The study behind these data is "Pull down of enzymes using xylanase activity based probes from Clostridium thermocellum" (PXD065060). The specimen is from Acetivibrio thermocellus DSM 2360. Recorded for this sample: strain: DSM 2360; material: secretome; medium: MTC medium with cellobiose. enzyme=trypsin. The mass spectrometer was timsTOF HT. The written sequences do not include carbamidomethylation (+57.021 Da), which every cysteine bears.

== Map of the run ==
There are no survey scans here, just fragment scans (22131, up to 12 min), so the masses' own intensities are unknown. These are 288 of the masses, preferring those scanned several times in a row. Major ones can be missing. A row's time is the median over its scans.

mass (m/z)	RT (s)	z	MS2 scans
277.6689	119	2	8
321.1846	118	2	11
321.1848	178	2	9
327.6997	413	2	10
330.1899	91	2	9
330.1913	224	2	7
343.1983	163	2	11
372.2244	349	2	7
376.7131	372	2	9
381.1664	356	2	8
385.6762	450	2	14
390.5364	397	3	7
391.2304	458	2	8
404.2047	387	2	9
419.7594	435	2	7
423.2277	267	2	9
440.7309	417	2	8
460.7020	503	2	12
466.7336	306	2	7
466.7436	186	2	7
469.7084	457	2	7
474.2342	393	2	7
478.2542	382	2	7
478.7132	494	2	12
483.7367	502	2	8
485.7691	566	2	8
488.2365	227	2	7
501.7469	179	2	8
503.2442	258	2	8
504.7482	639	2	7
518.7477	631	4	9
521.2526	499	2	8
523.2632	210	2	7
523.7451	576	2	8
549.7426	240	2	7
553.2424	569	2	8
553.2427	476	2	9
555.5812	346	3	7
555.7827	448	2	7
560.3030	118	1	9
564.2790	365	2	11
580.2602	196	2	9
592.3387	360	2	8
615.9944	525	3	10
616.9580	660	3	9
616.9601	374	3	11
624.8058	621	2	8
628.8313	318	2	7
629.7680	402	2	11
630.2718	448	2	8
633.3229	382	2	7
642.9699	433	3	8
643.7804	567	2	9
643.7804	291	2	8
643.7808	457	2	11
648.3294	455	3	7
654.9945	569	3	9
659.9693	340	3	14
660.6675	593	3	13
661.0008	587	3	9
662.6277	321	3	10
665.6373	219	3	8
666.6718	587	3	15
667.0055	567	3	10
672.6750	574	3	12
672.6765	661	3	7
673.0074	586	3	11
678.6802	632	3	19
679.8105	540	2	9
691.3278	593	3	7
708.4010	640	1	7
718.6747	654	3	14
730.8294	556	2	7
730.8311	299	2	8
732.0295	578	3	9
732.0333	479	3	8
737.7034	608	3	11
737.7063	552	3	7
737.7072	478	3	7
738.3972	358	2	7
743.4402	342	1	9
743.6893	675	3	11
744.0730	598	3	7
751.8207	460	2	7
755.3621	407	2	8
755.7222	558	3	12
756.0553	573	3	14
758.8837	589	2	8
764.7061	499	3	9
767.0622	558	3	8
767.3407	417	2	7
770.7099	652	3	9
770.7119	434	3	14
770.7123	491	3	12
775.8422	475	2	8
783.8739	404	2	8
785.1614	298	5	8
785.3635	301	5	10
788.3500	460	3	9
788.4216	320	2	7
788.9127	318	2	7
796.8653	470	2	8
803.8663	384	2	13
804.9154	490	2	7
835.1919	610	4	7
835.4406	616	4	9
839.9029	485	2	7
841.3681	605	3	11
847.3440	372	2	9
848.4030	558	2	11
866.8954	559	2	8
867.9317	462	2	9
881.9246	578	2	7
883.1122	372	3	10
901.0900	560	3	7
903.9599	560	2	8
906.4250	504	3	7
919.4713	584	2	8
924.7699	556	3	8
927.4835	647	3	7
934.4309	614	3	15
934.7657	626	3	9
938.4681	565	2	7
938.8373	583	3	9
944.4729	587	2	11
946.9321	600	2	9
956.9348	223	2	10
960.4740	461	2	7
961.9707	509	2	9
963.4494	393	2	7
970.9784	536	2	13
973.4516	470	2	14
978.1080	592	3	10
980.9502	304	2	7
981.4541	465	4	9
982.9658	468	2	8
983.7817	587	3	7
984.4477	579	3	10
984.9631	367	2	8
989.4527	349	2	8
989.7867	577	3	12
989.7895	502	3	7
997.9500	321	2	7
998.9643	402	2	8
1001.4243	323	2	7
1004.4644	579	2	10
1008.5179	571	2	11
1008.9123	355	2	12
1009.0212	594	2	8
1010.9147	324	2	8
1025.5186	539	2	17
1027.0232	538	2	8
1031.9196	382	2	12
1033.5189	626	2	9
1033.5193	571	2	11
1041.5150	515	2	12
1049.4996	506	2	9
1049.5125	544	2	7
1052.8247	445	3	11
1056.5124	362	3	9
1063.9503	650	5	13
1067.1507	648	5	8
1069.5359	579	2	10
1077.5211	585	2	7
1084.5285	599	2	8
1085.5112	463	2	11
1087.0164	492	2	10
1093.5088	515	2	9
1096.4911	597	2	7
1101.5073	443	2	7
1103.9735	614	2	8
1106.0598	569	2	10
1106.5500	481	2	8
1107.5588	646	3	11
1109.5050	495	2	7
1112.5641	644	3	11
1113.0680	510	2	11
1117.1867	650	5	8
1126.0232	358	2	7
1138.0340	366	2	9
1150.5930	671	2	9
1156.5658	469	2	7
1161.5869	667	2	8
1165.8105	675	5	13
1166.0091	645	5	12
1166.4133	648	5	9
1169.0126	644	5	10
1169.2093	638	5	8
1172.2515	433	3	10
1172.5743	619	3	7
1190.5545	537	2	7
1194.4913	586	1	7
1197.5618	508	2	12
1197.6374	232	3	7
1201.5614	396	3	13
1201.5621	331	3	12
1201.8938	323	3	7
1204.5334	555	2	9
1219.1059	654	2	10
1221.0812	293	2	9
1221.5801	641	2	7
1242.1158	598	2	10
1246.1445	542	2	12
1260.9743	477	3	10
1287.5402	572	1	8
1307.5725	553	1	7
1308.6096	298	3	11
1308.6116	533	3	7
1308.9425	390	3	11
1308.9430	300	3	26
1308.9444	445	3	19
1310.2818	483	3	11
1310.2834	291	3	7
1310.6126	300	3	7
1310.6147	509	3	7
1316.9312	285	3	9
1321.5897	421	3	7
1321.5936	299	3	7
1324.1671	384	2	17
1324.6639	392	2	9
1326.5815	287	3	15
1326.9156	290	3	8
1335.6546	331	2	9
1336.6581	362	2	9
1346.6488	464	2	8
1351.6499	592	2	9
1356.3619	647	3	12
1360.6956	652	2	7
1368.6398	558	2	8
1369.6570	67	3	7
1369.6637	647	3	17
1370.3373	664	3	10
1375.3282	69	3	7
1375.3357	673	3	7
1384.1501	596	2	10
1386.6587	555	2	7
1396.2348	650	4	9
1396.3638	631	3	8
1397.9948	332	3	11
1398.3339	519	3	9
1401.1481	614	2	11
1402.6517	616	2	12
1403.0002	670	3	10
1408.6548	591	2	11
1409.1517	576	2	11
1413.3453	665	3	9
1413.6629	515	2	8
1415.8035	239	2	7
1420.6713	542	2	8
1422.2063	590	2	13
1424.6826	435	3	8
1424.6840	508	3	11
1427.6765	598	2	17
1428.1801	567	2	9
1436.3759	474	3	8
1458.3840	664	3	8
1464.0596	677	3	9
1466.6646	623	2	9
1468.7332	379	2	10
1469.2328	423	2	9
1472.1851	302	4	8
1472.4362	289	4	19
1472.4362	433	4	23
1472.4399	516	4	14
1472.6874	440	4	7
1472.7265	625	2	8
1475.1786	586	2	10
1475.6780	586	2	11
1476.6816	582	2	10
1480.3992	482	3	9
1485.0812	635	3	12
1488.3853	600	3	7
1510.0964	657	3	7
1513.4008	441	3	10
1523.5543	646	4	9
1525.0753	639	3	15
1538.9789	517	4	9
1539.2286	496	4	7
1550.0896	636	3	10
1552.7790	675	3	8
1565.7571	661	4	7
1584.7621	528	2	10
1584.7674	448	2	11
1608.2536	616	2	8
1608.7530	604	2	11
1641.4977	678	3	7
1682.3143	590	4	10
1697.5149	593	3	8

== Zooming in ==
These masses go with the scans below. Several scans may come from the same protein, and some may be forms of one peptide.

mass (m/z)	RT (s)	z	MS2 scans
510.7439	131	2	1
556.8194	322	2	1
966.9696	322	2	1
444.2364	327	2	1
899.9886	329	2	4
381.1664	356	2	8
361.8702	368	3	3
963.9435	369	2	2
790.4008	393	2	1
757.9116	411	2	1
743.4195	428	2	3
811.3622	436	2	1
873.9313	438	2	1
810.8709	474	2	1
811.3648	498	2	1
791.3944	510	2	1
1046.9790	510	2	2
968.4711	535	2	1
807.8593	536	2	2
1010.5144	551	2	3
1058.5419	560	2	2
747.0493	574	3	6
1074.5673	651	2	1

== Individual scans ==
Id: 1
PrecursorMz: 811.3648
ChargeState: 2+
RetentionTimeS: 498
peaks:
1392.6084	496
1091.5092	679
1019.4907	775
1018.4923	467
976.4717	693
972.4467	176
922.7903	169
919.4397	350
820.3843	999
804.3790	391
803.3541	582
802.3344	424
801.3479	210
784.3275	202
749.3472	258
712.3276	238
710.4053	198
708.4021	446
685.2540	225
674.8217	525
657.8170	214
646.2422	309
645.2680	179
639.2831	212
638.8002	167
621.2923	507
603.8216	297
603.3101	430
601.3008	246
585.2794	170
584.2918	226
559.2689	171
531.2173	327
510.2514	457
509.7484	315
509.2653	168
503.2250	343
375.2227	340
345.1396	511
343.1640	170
Explained peaks: {"b3": 345.1396, "y3": 375.2227, "a4": 503.2250, "b4": 531.2173, "y5": 621.2923, "b5": 646.2422, "b6-18": 685.2540, "y6": 749.3472, "b7-18": 784.3275, "b7": 802.3344, "y7-17": 803.3541, "y7": 820.3843, "y9": 976.4717, "y10": 1091.5092, "y12": 1392.6084}
Peptide candidates: {"TQDWN(deam)GVAQDMLDK": "near certain, 99%"}
Source protein: Beta-xylanase (Cthe_2590, A3DIL1)

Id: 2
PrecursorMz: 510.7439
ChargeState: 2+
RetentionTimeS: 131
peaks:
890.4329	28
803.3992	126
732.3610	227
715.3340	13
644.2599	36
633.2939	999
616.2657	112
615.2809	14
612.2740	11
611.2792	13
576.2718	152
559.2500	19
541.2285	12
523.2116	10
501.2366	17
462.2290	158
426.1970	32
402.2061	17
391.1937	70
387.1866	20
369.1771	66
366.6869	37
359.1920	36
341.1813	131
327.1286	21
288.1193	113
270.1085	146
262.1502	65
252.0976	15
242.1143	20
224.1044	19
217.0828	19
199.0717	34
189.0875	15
Explained peaks: none made
Peptide candidates: unidentified

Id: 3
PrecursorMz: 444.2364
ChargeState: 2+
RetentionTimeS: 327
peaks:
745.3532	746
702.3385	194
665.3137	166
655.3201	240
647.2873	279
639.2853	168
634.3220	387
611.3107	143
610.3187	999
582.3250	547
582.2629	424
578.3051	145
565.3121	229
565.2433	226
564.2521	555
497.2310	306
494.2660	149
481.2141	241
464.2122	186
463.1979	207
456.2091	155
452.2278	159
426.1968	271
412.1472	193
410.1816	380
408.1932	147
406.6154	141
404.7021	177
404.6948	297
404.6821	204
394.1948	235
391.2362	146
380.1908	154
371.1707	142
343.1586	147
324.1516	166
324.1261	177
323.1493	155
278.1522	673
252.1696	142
Explained peaks: {"y2": 278.1522, "y3": 391.2362, "b5": 426.1968, "b6": 497.2310, "a7": 582.3250, "b7": 610.3187, "y6": 634.3220}
Peptide candidates: {"GLT(-h2o)GDALMK": "very likely, 85%"}
Source protein: Beta-xylanase (Cthe_2590, A3DIL1)

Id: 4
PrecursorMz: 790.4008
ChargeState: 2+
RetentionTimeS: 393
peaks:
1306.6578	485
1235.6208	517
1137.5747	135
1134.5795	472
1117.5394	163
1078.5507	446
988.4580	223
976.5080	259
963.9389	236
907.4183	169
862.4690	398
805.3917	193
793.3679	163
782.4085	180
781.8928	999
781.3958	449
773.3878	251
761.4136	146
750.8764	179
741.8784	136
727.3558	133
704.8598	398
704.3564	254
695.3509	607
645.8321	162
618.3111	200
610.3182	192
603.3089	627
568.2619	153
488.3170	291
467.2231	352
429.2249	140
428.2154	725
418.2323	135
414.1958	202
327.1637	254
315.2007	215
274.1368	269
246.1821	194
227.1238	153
Explained peaks: {"y2": 246.1821, "b3": 274.1368, "b4-18": 327.1637, "b5-18": 428.2154, "y4": 488.3170, "y11^2": 618.3111, "y13-18^2": 695.3509, "y13^2": 704.3564, "y13^2+i": 704.8598, "y6": 761.4136, "prec-18^2": 781.3958, "prec-17^2": 781.8928, "y7": 862.4690, "y8": 976.5080, "y10-17": 1117.5394, "y10": 1134.5795, "y11": 1235.6208, "y12": 1306.6578}
Peptide candidates: {"TATATGTNTSWELVK": "near certain, 99%"}
Source protein: Carbohydrate-binding CenC domain protein (Cthe_2805, A3DJ75)

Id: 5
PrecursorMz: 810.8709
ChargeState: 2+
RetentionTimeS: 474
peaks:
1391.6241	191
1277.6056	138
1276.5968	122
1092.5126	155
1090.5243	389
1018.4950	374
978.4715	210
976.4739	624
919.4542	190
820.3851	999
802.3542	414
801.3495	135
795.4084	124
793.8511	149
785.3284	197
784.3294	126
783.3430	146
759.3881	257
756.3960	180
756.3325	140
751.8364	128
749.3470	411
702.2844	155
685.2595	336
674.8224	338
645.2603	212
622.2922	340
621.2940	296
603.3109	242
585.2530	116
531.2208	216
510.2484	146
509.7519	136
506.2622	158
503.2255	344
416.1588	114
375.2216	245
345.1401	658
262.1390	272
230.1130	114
Relative to scan 1, the neutral mass is about 0.99 Da lighter. Shared peaks include that scan's b3, b4, y3, y5, y6, y7 and y9. Shifted by that mass: scan 1's b5 to 645.2603, b7 to 801.3495, y10 to 1090.5243, y12 to 1391.6241.
Explained peaks: {"b2": 230.1130, "y2": 262.1390, "b3": 345.1401, "y3": 375.2216, "DWN internal": 416.1588, "a4": 503.2255, "y4": 506.2622, "b4": 531.2208, "y5": 621.2940, "b5": 645.2603, "b6-17": 685.2595, "b6": 702.2844, "y6": 749.3470, "y13-17^2": 751.8364, "b7-18": 783.3430, "b7-17": 784.3294, "b7": 801.3495, "prec-17^2": 802.3542, "y7": 820.3851, "y8": 919.4542, "y9": 976.4739, "y10": 1090.5243, "y11": 1276.5968, "y11+i": 1277.6056, "y12": 1391.6241}
Peptide candidates: {"TQDWNGVAQDMLDK": "near certain, 99%"}
Source protein: Beta-xylanase (Cthe_2590, A3DIL1)

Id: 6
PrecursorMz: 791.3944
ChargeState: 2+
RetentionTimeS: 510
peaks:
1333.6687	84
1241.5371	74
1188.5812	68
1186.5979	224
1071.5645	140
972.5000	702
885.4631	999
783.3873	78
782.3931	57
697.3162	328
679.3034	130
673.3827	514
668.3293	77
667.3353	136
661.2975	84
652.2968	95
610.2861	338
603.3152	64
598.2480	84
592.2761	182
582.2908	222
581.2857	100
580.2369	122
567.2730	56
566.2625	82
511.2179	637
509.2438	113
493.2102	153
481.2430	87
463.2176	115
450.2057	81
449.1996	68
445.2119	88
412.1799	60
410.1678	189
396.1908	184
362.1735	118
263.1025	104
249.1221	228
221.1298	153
Explained peaks: {"a2": 221.1298, "b2": 249.1221, "FD internal": 263.1025, "b3": 396.1908, "FFD internal": 410.1678, "FDVS internal": 449.1996, "b4-18": 493.2102, "b4": 511.2179, "a5": 582.2908, "b5-18": 592.2761, "b5": 610.2861, "y13^2": 667.3353, "y7": 673.3827, "b6-18": 679.3034, "b6": 697.3162, "prec-18^2": 782.3931, "y9": 885.4631, "y10": 972.5000, "y11": 1071.5645, "y12": 1186.5979, "y13": 1333.6687}
Peptide candidates: {"TFFDVSPDPSLASAK": "very likely, 90%"}
Source protein: Aldehyde-alcohol dehydrogenase (Cthe_0423, A3DCI2)

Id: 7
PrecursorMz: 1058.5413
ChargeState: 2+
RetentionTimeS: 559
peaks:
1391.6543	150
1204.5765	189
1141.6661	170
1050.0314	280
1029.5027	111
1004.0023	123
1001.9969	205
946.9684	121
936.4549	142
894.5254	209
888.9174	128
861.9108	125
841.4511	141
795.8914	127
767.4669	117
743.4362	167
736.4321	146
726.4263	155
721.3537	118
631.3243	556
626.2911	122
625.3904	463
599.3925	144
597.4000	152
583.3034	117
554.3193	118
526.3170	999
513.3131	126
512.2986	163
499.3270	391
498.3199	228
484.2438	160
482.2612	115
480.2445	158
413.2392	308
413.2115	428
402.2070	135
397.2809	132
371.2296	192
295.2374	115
Explained peaks: {"b4": 397.2809, "y3": 413.2115, "LIGE internal": 413.2392, "y4": 484.2438, "b5": 526.3170, "b6": 625.3904, "y5": 631.3243, "b7": 726.4263, "y14^2": 795.8914, "y16^2": 888.9174, "b9-18": 894.5254, "y17-18^2": 936.4549, "y18^2": 1001.9969, "prec-17^2": 1050.0314}
Peptide candidates: {"ILIGEVTSVDISEEFAHEK": "near certain, 99%"}
Source protein: Aldehyde-alcohol dehydrogenase (Cthe_0423, A3DCI2)

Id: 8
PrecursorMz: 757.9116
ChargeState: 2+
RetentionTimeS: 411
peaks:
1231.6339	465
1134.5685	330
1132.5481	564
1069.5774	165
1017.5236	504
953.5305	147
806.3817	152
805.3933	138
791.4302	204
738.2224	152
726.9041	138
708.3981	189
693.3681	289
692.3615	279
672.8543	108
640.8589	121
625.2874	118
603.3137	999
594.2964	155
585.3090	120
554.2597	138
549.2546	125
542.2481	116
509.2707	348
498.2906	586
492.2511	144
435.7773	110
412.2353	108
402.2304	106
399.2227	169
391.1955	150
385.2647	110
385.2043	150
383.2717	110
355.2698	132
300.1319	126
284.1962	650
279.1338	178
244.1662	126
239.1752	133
Explained peaks: {"y2": 244.1662, "b3": 284.1962, "a4": 355.2698, "b4": 383.2717, "y3": 391.1955, "AIVD internal": 399.2227, "y4": 492.2511, "b5": 498.2906, "y9^2": 509.2707, "y12-64^2": 640.8589, "y12^2": 672.8543, "y6": 692.3615, "y7": 791.4302, "y9-64": 953.5305, "y9": 1017.5236, "y10": 1132.5481, "y11": 1231.6339}
Peptide candidates: {"VAIVDPEVTVTM(ox)PK": "near certain, 99%"}
Source protein: Iron-containing alcohol dehydrogenase (Cthe_0394, A3DCF3)

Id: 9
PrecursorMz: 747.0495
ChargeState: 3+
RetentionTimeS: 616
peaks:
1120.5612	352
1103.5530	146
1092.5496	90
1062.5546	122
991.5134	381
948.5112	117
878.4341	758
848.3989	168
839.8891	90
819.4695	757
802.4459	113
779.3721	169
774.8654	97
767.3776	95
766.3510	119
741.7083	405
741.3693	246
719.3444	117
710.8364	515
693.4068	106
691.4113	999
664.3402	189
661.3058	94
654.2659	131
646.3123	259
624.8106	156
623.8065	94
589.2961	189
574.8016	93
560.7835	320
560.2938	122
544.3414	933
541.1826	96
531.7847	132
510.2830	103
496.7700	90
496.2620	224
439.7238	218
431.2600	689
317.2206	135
Explained peaks: none made
Peptide candidates: none found

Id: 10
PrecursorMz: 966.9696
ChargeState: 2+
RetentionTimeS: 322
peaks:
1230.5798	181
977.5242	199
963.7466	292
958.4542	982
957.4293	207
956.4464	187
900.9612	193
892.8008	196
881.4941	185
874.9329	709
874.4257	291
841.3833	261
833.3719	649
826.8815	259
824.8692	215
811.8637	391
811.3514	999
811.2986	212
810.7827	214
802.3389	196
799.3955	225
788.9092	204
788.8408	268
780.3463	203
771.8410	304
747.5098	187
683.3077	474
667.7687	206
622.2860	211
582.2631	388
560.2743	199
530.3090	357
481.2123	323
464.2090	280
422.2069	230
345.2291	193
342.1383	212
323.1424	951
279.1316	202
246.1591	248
Explained peaks: {"y2": 246.1591, "b3": 323.1424, "y3": 345.2291, "b5": 481.2123, "y6": 530.3090, "b6": 582.2631, "b7": 683.3077, "y17^2": 874.4257, "prec-17^2": 958.4542, "y10": 977.5242}
Peptide candidates: {"NAHSATTWSGQYVGGAVAR": "likely, 75%"}

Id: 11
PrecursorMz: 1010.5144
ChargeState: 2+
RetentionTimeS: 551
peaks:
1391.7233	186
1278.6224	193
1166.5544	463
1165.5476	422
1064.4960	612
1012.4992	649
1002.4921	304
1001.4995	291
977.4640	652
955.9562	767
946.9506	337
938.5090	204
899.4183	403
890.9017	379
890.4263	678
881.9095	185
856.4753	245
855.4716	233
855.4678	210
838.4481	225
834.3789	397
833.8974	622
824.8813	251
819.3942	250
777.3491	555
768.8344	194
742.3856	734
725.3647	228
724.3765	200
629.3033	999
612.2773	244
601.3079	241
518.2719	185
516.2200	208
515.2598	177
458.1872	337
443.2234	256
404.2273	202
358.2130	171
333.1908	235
Explained peaks: {"y2": 333.1908, "y3": 404.2273, "b4": 443.2234, "SQWL internal": 515.2598, "NSQW internal": 516.2200, "y4": 518.2719, "a5": 601.3079, "b5-17": 612.2773, "b5": 629.3033, "b6-18": 724.3765, "b6-17": 725.3647, "b6": 742.3856, "y7": 819.3942, "b7-17": 838.4481, "b7": 855.4716, "b7+i": 856.4753, "b8-18": 938.5090, "y9": 977.4640, "prec-18^2": 1001.4995, "y10": 1064.4960, "y11": 1165.5476, "y11+i": 1166.5544, "y12": 1278.6224, "y13": 1391.7233}
Peptide candidates: {"INSQWLLTSGTTEANAWK": "likely, 75%"}

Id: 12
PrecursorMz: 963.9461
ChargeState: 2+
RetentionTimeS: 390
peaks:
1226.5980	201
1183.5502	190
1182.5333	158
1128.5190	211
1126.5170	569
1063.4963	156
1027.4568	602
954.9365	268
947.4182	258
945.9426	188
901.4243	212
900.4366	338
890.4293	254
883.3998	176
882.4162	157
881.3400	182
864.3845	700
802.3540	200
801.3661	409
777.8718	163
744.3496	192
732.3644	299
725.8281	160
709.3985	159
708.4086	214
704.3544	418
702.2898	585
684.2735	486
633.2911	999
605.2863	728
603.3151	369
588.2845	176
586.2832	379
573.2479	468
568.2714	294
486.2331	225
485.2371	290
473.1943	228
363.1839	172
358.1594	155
Explained peaks: {"b3": 358.1594, "y3": 363.1839, "b5": 573.2479, "y5": 605.2863, "b6-18": 684.2735, "b6": 702.2898, "y6": 704.3544, "y12-18^2": 725.8281, "b7": 801.3661, "y7": 864.3845, "b8-18": 882.4162, "b8-17": 883.3998, "b8": 900.4366, "prec-18^2": 954.9365, "y8": 1027.4568, "b9": 1063.4963, "y9": 1126.5170}
Peptide candidates: {"EIDTNEVVYCVNQESK": "near certain, 99%"}
Source protein: Lipoprotein (Cthe_1828, A3DGH0)

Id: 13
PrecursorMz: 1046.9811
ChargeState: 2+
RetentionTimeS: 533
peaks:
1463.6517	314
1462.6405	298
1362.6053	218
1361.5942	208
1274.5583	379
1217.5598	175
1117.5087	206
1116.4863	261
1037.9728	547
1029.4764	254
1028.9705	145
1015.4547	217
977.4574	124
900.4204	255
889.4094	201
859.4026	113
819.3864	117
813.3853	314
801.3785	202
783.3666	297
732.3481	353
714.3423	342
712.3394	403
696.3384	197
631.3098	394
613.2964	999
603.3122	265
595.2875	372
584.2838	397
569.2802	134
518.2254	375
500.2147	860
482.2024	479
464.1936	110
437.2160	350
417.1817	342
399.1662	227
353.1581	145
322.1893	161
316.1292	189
Explained peaks: {"b2": 316.1292, "y2": 322.1893, "b3-18": 399.1662, "b3": 417.1817, "y3": 437.2160, "b4-18": 500.2147, "b4": 518.2254, "y4": 584.2838, "a5": 603.3122, "b5-18": 613.2964, "b5": 631.3098, "y6": 712.3394, "b6-18": 714.3423, "b6": 732.3481, "b7-18": 801.3785, "y7": 813.3853, "b7": 819.3864, "y17^2": 889.4094, "y8": 900.4204, "b9": 977.4574, "y9": 1015.4547, "prec-18^2": 1037.9728, "y10": 1116.4863, "y11": 1217.5598, "y12": 1274.5583, "y13": 1361.5942, "y13+i": 1362.6053, "y14": 1462.6405, "y14+i": 1463.6517}
Peptide candidates: {"EWTTITSGTTDSTGAFDFR": "near certain, 99%"}
Source protein: Beta-xylanase (Cthe_2590, A3DIL1)

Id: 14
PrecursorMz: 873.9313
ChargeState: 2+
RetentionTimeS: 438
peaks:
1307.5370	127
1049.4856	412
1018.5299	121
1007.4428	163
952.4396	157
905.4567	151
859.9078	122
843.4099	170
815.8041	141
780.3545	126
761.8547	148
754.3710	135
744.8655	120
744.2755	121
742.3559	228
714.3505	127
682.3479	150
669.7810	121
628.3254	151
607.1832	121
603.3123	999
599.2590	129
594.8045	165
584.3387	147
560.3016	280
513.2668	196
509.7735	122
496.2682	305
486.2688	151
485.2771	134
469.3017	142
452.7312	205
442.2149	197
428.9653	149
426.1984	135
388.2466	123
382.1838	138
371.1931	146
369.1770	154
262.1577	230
Explained peaks: {"b4": 469.3017, "y4-18": 485.2771, "y5": 560.3016, "b5": 584.3387, "y8": 952.4396, "y9": 1049.4856}
Peptide candidates: {"LIELDNPDNYGENIK": "very likely, 90%"}
Source protein: non-specific serine/threonine protein kinase (Cthe_0574, A3DCY1)

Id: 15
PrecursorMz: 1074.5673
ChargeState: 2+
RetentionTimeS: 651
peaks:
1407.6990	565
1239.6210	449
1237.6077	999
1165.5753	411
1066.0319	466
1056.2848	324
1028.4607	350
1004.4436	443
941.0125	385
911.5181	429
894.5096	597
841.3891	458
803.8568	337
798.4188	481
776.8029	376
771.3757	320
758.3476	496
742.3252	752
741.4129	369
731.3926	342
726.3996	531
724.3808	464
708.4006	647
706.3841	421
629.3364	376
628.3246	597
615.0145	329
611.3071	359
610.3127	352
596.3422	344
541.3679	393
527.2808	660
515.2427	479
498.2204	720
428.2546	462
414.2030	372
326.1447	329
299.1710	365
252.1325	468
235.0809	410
Explained peaks: {"NLA internal": 299.1710, "b5": 527.2808, "b6-18": 610.3127, "b6-17": 611.3071, "b6": 628.3246, "b7-17": 724.3808, "b7": 741.4129, "y6": 742.3252, "y7": 841.3891, "b9": 911.5181, "y10": 1237.6077, "y12": 1407.6990}
Peptide candidates: {"LDNLATLGIPIWVTEYDSK": "very likely, 90%"}
Source protein: Beta-xylanase (Cthe_2590, A3DIL1)

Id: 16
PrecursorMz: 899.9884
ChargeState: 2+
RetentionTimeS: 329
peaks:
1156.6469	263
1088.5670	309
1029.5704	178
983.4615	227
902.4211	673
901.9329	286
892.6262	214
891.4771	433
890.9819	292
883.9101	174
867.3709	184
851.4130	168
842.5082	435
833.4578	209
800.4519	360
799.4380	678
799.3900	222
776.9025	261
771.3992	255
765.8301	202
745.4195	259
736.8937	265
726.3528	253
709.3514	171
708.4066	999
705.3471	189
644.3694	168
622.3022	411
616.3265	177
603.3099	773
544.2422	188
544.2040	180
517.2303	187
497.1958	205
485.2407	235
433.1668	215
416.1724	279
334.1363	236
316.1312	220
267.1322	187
Explained peaks: {"y7": 745.4195, "b7": 771.3992, "b8-17": 851.4130, "prec-18^2": 890.9819, "prec-17^2": 891.4771, "y11": 1156.6469}
Peptide candidates: {"IVDSNNKPVSGVSIDVR": "toss-up, 60%"}
Source protein: Beta-xylanase (Cthe_2590, A3DIL1), if the peptide is right

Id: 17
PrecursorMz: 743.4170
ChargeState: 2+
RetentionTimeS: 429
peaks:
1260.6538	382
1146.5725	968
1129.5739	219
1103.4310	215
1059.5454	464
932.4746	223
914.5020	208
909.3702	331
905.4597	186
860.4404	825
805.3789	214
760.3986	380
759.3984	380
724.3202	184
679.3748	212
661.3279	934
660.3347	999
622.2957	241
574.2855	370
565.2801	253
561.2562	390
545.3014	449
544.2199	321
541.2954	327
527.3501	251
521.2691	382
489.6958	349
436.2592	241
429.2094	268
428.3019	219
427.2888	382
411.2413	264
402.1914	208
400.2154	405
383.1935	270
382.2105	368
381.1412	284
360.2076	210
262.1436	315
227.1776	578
Explained peaks: {"b2": 227.1776, "LSQA internal": 400.2154, "b4": 427.2888, "y4-17": 429.2094, "y10-18^2": 521.2691, "y5": 545.3014, "y11-17^2": 565.2801, "y6": 660.3347, "y7": 759.3984, "y8": 860.4404, "y10": 1059.5454, "y11": 1146.5725}
Peptide candidates: {"LILSQATVDVSPSR": "near certain, 99%"}
Source protein: D-ribose pyranase (Cthe_0395, A3DCF4)

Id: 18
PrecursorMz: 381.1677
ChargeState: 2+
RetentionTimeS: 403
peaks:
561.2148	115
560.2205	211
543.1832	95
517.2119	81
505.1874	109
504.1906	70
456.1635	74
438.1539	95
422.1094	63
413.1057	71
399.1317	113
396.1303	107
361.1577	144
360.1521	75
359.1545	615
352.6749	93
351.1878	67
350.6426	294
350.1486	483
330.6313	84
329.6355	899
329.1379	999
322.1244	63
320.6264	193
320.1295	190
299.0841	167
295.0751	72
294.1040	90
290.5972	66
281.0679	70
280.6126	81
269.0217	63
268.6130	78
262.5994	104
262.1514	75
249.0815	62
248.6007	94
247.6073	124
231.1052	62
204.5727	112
Explained peaks: none made
Peptide candidates: none found

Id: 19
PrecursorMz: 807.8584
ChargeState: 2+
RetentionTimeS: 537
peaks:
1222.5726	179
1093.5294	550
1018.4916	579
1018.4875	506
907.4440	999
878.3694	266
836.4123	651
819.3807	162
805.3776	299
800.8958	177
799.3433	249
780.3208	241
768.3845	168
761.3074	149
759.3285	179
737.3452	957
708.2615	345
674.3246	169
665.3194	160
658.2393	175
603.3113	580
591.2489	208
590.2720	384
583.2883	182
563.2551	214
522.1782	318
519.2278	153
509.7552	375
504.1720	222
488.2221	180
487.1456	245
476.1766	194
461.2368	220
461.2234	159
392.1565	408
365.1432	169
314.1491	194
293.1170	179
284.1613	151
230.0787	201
Explained peaks: {"b2": 230.0787, "a3": 365.1432, "y4": 461.2368, "b4-18": 504.1720, "b4": 522.1782, "y5": 590.2720, "b5": 708.2615, "y6": 737.3452, "prec-17^2": 799.3433, "y7-17": 819.3807, "y7": 836.4123, "b7": 878.3694, "y8": 907.4440, "y9": 1093.5294, "y10": 1222.5726}
Peptide candidates: {"NN(deam)YEWAVFENEAK": "toss-up, 50%", "N(deam)NYEWAVFENEAK": "toss-up, 50%"}
Source protein: Beta-xylanase (Cthe_2590, A3DIL1)

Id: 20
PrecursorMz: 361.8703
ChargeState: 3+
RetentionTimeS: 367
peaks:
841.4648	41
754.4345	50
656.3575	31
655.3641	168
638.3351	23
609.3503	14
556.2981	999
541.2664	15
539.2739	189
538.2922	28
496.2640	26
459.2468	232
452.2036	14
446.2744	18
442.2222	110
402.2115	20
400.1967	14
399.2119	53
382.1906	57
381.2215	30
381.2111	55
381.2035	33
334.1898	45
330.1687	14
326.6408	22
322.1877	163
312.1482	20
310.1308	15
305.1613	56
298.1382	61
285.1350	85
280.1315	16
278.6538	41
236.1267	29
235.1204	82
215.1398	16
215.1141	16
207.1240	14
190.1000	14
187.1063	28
Explained peaks: {"SV internal": 187.1063, "PH-28 internal": 207.1240, "a2": 215.1398, "PH internal": 235.1204, "y4^2": 278.6538, "HF internal": 285.1350, "y2-17": 305.1613, "y2": 322.1877, "b3": 330.1687, "VPH internal": 334.1898, "y3-17": 442.2222, "y3": 459.2468, "y4-18": 538.2922, "y4-17": 539.2739, "y4": 556.2981, "y5-17": 638.3351, "y5": 655.3641, "y6": 754.4345, "y7": 841.4648}
Peptide candidates: {"LESVVPHFR": "near certain, 99%"}
Source protein: Beta-xylanase (Cthe_2590, A3DIL1)

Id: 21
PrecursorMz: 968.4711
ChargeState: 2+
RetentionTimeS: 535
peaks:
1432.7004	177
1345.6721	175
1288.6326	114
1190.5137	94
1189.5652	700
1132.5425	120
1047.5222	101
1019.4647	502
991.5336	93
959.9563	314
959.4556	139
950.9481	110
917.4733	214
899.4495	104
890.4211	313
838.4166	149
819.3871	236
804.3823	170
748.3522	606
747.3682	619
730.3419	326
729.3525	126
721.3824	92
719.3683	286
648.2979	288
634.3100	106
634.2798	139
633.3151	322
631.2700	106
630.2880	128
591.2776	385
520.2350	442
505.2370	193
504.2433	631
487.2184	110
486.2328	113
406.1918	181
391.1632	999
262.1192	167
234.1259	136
Explained peaks: {"a2": 234.1259, "b2": 262.1192, "b3": 391.1632, "y4": 406.1918, "b4-18": 486.2328, "b4-17": 487.2184, "b4": 504.2433, "y5": 520.2350, "b5": 591.2776, "b6-18": 630.2880, "b6-17": 631.2700, "y6": 633.3151, "b6": 648.2979, "a7": 719.3683, "b7-18": 729.3525, "b7-17": 730.3419, "b7": 747.3682, "y7": 748.3522, "b8": 804.3823, "y8": 819.3871, "y9": 890.4211, "b9-18": 899.4495, "b9": 917.4733, "prec-18^2": 959.4556, "prec-17^2": 959.9563, "y10": 1019.4647, "y11": 1132.5425, "y12": 1189.5652, "y13": 1288.6326, "y14": 1345.6721, "y15": 1432.7004}
Peptide candidates: {"NFELSGVGLEAADLNSDGK": "near certain, 99%"}
Source protein: Beta-xylanase (Cthe_2590, A3DIL1)

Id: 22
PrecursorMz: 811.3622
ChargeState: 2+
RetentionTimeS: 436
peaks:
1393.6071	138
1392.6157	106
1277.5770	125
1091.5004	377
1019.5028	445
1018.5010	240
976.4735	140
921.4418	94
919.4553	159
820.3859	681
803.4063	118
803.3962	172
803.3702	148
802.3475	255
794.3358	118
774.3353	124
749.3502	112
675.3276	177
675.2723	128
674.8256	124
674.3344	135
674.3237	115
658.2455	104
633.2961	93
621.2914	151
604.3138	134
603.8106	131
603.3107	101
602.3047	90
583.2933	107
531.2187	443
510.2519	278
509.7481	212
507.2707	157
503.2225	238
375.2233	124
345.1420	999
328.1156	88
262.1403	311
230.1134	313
Same precursor as scan 1. Shared peaks include scan 1's b7, y3, y5, y6, y7, y9, y10 and y12.
Explained peaks: {"b2": 230.1134, "y2": 262.1403, "b3-17": 328.1156, "b3": 345.1420, "y3": 375.2233, "a4": 503.2225, "b4": 531.2187, "y5": 621.2914, "y6": 749.3502, "b7": 802.3475, "y7-17": 803.3702, "y7": 820.3859, "y8": 919.4553, "y9": 976.4735, "y10": 1091.5004, "y11": 1277.5770, "y12": 1392.6157, "y12+i": 1393.6071}
Peptide candidates: {"TQDWN(deam)GVAQDMLDK": "near certain, 99%"}
Source protein: Beta-xylanase (Cthe_2590, A3DIL1)

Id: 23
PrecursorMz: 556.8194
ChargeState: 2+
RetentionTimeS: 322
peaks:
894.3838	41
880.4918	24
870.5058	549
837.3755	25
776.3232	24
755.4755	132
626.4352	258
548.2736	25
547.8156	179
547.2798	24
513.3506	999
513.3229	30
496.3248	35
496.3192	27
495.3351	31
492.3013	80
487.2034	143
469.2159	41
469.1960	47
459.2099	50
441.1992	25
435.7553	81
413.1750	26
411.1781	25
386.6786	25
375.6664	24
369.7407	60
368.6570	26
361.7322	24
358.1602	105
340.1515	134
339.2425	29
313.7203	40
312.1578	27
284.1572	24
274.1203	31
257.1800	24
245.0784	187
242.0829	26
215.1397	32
Explained peaks: {"a2": 215.1397, "DE internal": 245.0784, "y4^2": 257.1800, "y5^2": 313.7203, "b3-18": 340.1515, "b3": 358.1602, "y7^2": 435.7553, "a4": 459.2099, "b4-18": 469.1960, "b4": 487.2034, "y8^2": 492.3013, "y4-17": 496.3248, "y4": 513.3506, "prec-18^2": 547.8156, "y5": 626.4352, "y6": 755.4755, "y7": 870.5058}
Peptide candidates: {"EIDELPLKR": "near certain, 99%"}
Source protein: Beta-xylanase (Cthe_2590, A3DIL1)

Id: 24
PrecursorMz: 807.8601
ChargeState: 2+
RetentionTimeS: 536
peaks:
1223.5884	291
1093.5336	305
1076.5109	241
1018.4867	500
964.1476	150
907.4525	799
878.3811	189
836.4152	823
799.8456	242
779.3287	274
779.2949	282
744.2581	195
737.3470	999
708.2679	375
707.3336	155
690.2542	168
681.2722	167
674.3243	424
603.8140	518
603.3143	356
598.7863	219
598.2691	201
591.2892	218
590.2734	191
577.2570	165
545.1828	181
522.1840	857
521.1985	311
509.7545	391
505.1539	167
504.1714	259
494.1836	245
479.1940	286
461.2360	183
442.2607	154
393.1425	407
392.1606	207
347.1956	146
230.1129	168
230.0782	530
Explained peaks: {"b2": 230.0782, "y3": 347.1956, "b3": 393.1425, "y4": 461.2360, "YEW internal": 479.1940, "b4-18": 504.1714, "b4-17": 505.1539, "b4": 522.1840, "y5": 590.2734, "b5-18": 690.2542, "b5": 708.2679, "y6": 737.3470, "b6": 779.2949, "y7": 836.4152, "b7": 878.3811, "y8": 907.4525, "y9-17": 1076.5109, "y9": 1093.5336}
Peptide candidates: {"N(deam)NYEWAVFENEAK": "toss-up, 60%", "NN(deam)YEWAVFENEAK": "toss-up, 40%"}
Source protein: Beta-xylanase (Cthe_2590, A3DIL1)

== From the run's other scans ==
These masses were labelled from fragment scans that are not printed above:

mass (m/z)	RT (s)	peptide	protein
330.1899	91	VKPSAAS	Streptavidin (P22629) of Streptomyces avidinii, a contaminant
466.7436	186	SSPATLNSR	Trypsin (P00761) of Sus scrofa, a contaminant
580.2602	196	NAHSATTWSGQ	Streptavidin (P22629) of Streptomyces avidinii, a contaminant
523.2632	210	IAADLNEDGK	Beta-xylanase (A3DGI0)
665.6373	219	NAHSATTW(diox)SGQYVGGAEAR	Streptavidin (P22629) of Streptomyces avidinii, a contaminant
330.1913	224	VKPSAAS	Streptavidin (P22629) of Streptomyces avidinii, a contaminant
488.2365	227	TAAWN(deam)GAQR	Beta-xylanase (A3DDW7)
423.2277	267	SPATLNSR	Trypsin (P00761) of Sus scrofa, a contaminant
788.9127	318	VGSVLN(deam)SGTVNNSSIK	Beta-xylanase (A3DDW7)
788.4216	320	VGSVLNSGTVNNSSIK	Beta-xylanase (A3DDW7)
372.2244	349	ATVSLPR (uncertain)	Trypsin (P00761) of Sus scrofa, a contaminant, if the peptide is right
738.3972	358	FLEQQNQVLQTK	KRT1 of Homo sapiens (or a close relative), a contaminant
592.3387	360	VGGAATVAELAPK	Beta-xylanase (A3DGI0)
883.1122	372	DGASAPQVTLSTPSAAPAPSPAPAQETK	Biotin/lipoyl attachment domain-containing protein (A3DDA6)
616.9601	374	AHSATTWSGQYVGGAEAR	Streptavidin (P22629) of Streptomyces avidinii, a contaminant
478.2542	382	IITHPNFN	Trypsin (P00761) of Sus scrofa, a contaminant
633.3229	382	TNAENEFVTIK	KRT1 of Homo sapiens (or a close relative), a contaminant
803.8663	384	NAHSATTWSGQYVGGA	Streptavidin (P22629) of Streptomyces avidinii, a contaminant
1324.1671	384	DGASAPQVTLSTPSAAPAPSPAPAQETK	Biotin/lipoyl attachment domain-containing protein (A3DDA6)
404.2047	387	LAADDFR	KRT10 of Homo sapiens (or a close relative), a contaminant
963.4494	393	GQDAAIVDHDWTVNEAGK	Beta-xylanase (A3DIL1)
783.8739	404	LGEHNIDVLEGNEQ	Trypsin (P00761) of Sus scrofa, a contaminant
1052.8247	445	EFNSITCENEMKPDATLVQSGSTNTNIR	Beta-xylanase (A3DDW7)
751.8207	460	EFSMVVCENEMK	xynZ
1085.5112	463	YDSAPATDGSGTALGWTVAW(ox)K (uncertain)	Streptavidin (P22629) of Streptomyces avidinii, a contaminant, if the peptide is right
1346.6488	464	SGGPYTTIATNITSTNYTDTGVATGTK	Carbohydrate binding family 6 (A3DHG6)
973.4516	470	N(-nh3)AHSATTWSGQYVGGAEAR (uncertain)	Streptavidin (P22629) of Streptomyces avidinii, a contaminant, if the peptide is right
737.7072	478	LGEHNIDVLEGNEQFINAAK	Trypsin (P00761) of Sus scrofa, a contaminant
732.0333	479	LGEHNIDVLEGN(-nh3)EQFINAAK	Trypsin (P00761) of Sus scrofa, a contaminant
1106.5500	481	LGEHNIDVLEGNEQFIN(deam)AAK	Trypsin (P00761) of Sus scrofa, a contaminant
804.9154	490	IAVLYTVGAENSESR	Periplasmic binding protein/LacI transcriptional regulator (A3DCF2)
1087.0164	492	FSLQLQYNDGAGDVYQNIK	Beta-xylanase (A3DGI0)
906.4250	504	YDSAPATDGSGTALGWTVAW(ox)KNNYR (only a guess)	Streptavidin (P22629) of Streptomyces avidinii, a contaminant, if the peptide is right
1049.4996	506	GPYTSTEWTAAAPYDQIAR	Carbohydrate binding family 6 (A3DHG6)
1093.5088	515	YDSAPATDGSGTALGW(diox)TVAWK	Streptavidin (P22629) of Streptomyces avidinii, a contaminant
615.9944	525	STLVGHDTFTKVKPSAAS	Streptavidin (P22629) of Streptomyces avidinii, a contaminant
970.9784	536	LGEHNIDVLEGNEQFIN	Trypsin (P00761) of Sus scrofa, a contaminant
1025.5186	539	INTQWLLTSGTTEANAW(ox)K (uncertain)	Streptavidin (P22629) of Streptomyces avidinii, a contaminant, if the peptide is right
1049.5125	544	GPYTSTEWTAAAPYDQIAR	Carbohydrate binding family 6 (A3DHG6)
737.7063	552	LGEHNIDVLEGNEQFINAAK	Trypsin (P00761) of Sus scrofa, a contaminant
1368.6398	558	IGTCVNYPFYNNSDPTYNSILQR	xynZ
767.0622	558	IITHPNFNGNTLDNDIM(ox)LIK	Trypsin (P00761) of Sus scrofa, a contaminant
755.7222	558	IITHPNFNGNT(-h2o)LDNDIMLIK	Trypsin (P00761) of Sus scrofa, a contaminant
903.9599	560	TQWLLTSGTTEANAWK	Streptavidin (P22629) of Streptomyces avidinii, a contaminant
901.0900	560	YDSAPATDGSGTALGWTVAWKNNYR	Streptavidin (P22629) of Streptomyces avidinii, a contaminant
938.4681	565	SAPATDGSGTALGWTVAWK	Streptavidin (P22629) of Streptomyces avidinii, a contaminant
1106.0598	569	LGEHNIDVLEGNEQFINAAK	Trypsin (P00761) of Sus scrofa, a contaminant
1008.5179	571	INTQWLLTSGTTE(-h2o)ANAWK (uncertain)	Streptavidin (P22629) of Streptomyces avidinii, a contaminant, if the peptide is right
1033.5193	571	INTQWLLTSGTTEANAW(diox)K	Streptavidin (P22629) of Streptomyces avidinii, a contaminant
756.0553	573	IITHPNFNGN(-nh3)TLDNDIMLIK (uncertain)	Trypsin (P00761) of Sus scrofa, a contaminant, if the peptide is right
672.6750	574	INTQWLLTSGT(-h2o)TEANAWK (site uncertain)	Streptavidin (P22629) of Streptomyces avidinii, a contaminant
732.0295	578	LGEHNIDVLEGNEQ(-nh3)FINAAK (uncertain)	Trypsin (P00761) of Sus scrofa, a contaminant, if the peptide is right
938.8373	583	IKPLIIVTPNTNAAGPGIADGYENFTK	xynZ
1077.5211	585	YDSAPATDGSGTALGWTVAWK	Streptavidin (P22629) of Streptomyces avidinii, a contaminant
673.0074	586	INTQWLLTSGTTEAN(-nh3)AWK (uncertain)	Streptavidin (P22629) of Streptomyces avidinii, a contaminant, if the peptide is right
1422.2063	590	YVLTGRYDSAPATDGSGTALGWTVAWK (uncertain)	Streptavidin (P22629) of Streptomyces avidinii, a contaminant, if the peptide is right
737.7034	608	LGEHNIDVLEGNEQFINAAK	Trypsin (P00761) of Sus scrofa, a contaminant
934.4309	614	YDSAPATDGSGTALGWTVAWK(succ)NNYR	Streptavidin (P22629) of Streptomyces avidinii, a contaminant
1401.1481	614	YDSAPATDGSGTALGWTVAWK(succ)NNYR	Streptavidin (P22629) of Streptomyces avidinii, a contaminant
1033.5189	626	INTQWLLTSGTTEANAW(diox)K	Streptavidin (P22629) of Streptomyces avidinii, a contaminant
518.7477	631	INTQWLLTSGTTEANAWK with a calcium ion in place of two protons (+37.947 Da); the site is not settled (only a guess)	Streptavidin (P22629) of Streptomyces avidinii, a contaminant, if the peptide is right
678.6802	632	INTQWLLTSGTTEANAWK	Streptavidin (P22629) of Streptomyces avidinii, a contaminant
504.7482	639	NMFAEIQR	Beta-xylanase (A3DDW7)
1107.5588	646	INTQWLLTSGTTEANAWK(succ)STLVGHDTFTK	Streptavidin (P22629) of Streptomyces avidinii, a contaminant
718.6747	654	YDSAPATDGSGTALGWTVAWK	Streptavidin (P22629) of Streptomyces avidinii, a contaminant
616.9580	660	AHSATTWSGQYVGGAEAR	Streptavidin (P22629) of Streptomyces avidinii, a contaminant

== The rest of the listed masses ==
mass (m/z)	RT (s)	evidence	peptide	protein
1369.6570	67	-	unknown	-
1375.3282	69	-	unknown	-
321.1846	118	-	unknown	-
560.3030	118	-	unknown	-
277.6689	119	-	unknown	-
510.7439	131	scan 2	unknown	-
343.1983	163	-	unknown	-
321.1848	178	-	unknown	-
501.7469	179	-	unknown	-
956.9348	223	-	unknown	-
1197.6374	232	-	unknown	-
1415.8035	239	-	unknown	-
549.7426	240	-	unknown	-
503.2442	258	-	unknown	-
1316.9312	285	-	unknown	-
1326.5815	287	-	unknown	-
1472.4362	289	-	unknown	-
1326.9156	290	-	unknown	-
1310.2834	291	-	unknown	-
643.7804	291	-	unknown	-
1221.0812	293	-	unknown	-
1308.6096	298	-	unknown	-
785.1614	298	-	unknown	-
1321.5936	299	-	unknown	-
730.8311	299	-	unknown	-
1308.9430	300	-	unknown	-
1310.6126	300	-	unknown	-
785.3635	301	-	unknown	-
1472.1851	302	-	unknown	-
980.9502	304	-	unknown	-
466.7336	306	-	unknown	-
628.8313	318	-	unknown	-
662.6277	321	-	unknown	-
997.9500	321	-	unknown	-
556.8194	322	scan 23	EIDELPLKR	Beta-xylanase (A3DIL1)
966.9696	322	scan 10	NAHSATTWSGQYVGGAVAR (uncertain)	-
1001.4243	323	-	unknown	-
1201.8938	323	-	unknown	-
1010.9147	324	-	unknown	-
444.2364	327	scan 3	GLT(-h2o)GDALMK	Beta-xylanase (A3DIL1)
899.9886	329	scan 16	IVDSNNKPVSGVSIDVR (uncertain)	Beta-xylanase (A3DIL1), if the peptide is right
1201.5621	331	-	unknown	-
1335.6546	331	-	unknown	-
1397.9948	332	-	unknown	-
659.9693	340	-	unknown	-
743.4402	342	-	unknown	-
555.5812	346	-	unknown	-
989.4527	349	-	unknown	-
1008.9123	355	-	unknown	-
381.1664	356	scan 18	unknown	-
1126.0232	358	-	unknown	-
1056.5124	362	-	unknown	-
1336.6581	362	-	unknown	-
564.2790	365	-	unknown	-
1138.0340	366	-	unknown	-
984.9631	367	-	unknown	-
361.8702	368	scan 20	LESVVPHFR	Beta-xylanase (A3DIL1)
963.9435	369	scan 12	EIDTNEVVYCVNQESK	Lipoprotein (A3DGH0)
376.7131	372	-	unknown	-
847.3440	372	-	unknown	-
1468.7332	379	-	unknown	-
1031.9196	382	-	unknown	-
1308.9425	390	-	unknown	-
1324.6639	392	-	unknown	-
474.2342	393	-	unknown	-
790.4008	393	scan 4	TATATGTNTSWELVK	Carbohydrate-binding CenC domain protein (A3DJ75)
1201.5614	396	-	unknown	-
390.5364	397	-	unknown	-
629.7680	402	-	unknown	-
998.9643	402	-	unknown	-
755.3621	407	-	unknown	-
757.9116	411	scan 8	VAIVDPEVTVTM(ox)PK	Iron-containing alcohol dehydrogenase (A3DCF3)
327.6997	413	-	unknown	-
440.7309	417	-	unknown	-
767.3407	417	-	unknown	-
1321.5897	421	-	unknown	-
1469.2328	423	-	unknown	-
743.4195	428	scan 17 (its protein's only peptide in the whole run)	LILSQATVDVSPSR	D-ribose pyranase (A3DCF4) (rests on one peptide)
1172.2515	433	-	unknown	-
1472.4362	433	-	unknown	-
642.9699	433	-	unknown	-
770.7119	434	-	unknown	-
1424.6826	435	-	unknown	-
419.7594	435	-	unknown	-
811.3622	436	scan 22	TQDWN(deam)GVAQDMLDK	Beta-xylanase (A3DIL1)
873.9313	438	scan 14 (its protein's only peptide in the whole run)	LIELDNPDNYGENIK	non-specific serine/threonine protein kinase (A3DCY1) (rests on one peptide)
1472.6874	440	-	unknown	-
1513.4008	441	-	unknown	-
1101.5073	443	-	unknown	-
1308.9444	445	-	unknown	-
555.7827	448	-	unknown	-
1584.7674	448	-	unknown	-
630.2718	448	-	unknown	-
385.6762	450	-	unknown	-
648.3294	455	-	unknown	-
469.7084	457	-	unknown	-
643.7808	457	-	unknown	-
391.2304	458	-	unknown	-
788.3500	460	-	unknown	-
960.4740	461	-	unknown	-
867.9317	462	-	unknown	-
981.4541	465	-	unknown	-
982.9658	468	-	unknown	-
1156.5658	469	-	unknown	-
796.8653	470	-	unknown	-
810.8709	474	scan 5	TQDWNGVAQDMLDK	Beta-xylanase (A3DIL1)
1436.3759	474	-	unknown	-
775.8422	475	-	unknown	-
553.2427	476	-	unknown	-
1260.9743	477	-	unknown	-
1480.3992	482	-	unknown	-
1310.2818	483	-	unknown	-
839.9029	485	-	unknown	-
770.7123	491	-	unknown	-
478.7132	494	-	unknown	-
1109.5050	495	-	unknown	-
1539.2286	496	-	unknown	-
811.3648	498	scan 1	TQDWN(deam)GVAQDMLDK	Beta-xylanase (A3DIL1)
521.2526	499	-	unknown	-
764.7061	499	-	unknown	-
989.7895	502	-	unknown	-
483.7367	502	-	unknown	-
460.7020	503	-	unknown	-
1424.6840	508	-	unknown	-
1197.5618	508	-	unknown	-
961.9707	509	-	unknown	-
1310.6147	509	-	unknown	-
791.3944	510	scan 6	TFFDVSPDPSLASAK	Aldehyde-alcohol dehydrogenase (A3DCI2)
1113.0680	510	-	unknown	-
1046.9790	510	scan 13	EWTTITSGTTDSTGAFDFR	Beta-xylanase (A3DIL1)
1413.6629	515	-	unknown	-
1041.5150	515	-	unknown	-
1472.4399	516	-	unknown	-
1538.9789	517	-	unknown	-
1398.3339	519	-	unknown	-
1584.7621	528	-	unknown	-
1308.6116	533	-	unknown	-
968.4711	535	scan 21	NFELSGVGLEAADLNSDGK	Beta-xylanase (A3DIL1)
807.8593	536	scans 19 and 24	N(deam)NYEWAVFENEAK (site uncertain)	Beta-xylanase (A3DIL1)
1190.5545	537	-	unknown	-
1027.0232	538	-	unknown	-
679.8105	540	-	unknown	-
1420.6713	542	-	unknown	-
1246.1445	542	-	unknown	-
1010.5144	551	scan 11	INSQWLLTSGTTEANAWK (uncertain)	-
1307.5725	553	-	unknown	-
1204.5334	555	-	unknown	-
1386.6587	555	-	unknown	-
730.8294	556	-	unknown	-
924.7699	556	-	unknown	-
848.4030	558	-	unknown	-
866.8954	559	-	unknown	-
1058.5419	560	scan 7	ILIGEVTSVDISEEFAHEK	Aldehyde-alcohol dehydrogenase (A3DCI2)
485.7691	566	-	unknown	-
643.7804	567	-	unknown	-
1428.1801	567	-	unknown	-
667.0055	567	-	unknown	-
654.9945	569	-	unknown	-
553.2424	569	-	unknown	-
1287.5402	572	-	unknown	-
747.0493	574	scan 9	unknown	-
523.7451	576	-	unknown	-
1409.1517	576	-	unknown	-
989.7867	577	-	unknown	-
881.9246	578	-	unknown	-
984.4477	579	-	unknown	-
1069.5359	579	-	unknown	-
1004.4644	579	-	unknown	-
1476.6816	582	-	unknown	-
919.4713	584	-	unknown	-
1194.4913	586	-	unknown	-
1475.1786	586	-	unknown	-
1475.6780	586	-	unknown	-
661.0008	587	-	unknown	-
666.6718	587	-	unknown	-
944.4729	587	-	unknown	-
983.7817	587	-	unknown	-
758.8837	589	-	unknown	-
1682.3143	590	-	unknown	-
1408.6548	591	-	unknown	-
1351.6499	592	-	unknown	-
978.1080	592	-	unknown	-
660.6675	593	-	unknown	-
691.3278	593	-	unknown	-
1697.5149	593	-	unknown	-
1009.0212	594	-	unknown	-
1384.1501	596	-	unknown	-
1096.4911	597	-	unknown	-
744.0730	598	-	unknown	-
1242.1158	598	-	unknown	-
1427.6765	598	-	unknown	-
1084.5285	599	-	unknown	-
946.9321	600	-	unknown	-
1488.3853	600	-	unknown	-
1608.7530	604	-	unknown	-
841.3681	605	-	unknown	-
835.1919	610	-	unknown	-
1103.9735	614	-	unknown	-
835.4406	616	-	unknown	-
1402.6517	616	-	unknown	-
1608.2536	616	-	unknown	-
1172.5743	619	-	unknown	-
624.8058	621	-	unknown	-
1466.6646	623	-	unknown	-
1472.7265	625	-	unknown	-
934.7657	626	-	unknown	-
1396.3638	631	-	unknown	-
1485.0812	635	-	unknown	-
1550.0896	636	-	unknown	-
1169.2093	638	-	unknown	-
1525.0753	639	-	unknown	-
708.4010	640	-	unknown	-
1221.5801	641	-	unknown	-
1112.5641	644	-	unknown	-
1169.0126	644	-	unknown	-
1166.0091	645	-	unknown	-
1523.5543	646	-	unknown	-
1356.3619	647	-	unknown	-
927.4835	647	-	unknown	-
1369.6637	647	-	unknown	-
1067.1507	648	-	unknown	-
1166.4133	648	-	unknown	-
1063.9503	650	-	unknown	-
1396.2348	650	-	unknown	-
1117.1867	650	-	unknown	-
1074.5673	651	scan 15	LDNLATLGIPIWVTEYDSK	Beta-xylanase (A3DIL1)
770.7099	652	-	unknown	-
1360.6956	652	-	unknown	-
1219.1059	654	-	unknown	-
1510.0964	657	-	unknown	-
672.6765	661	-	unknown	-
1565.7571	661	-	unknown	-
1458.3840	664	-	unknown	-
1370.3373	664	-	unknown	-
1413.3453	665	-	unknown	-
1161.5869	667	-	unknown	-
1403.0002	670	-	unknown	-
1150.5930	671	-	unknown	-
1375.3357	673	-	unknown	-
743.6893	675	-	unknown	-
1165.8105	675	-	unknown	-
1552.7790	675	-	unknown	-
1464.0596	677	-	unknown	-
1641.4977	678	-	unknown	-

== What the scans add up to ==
- Scans 1, 3, 5, 13, 15, 19, 20, 21, 22, 23 and 24: 8 peptides of Beta-xylanase (Cthe_2590, A3DIL1). These scans cover residues 73-86, 247-259, 308-316, 322-330, 425-443, 508-526, 597-615 and 631-639 of its 639 residues. Scan 16 may belong here too.
- Scans 6 and 7: 2 peptides of Aldehyde-alcohol dehydrogenase (Cthe_0423, A3DCI2). These scans cover residues 324-342 and 519-533 of its 873 residues.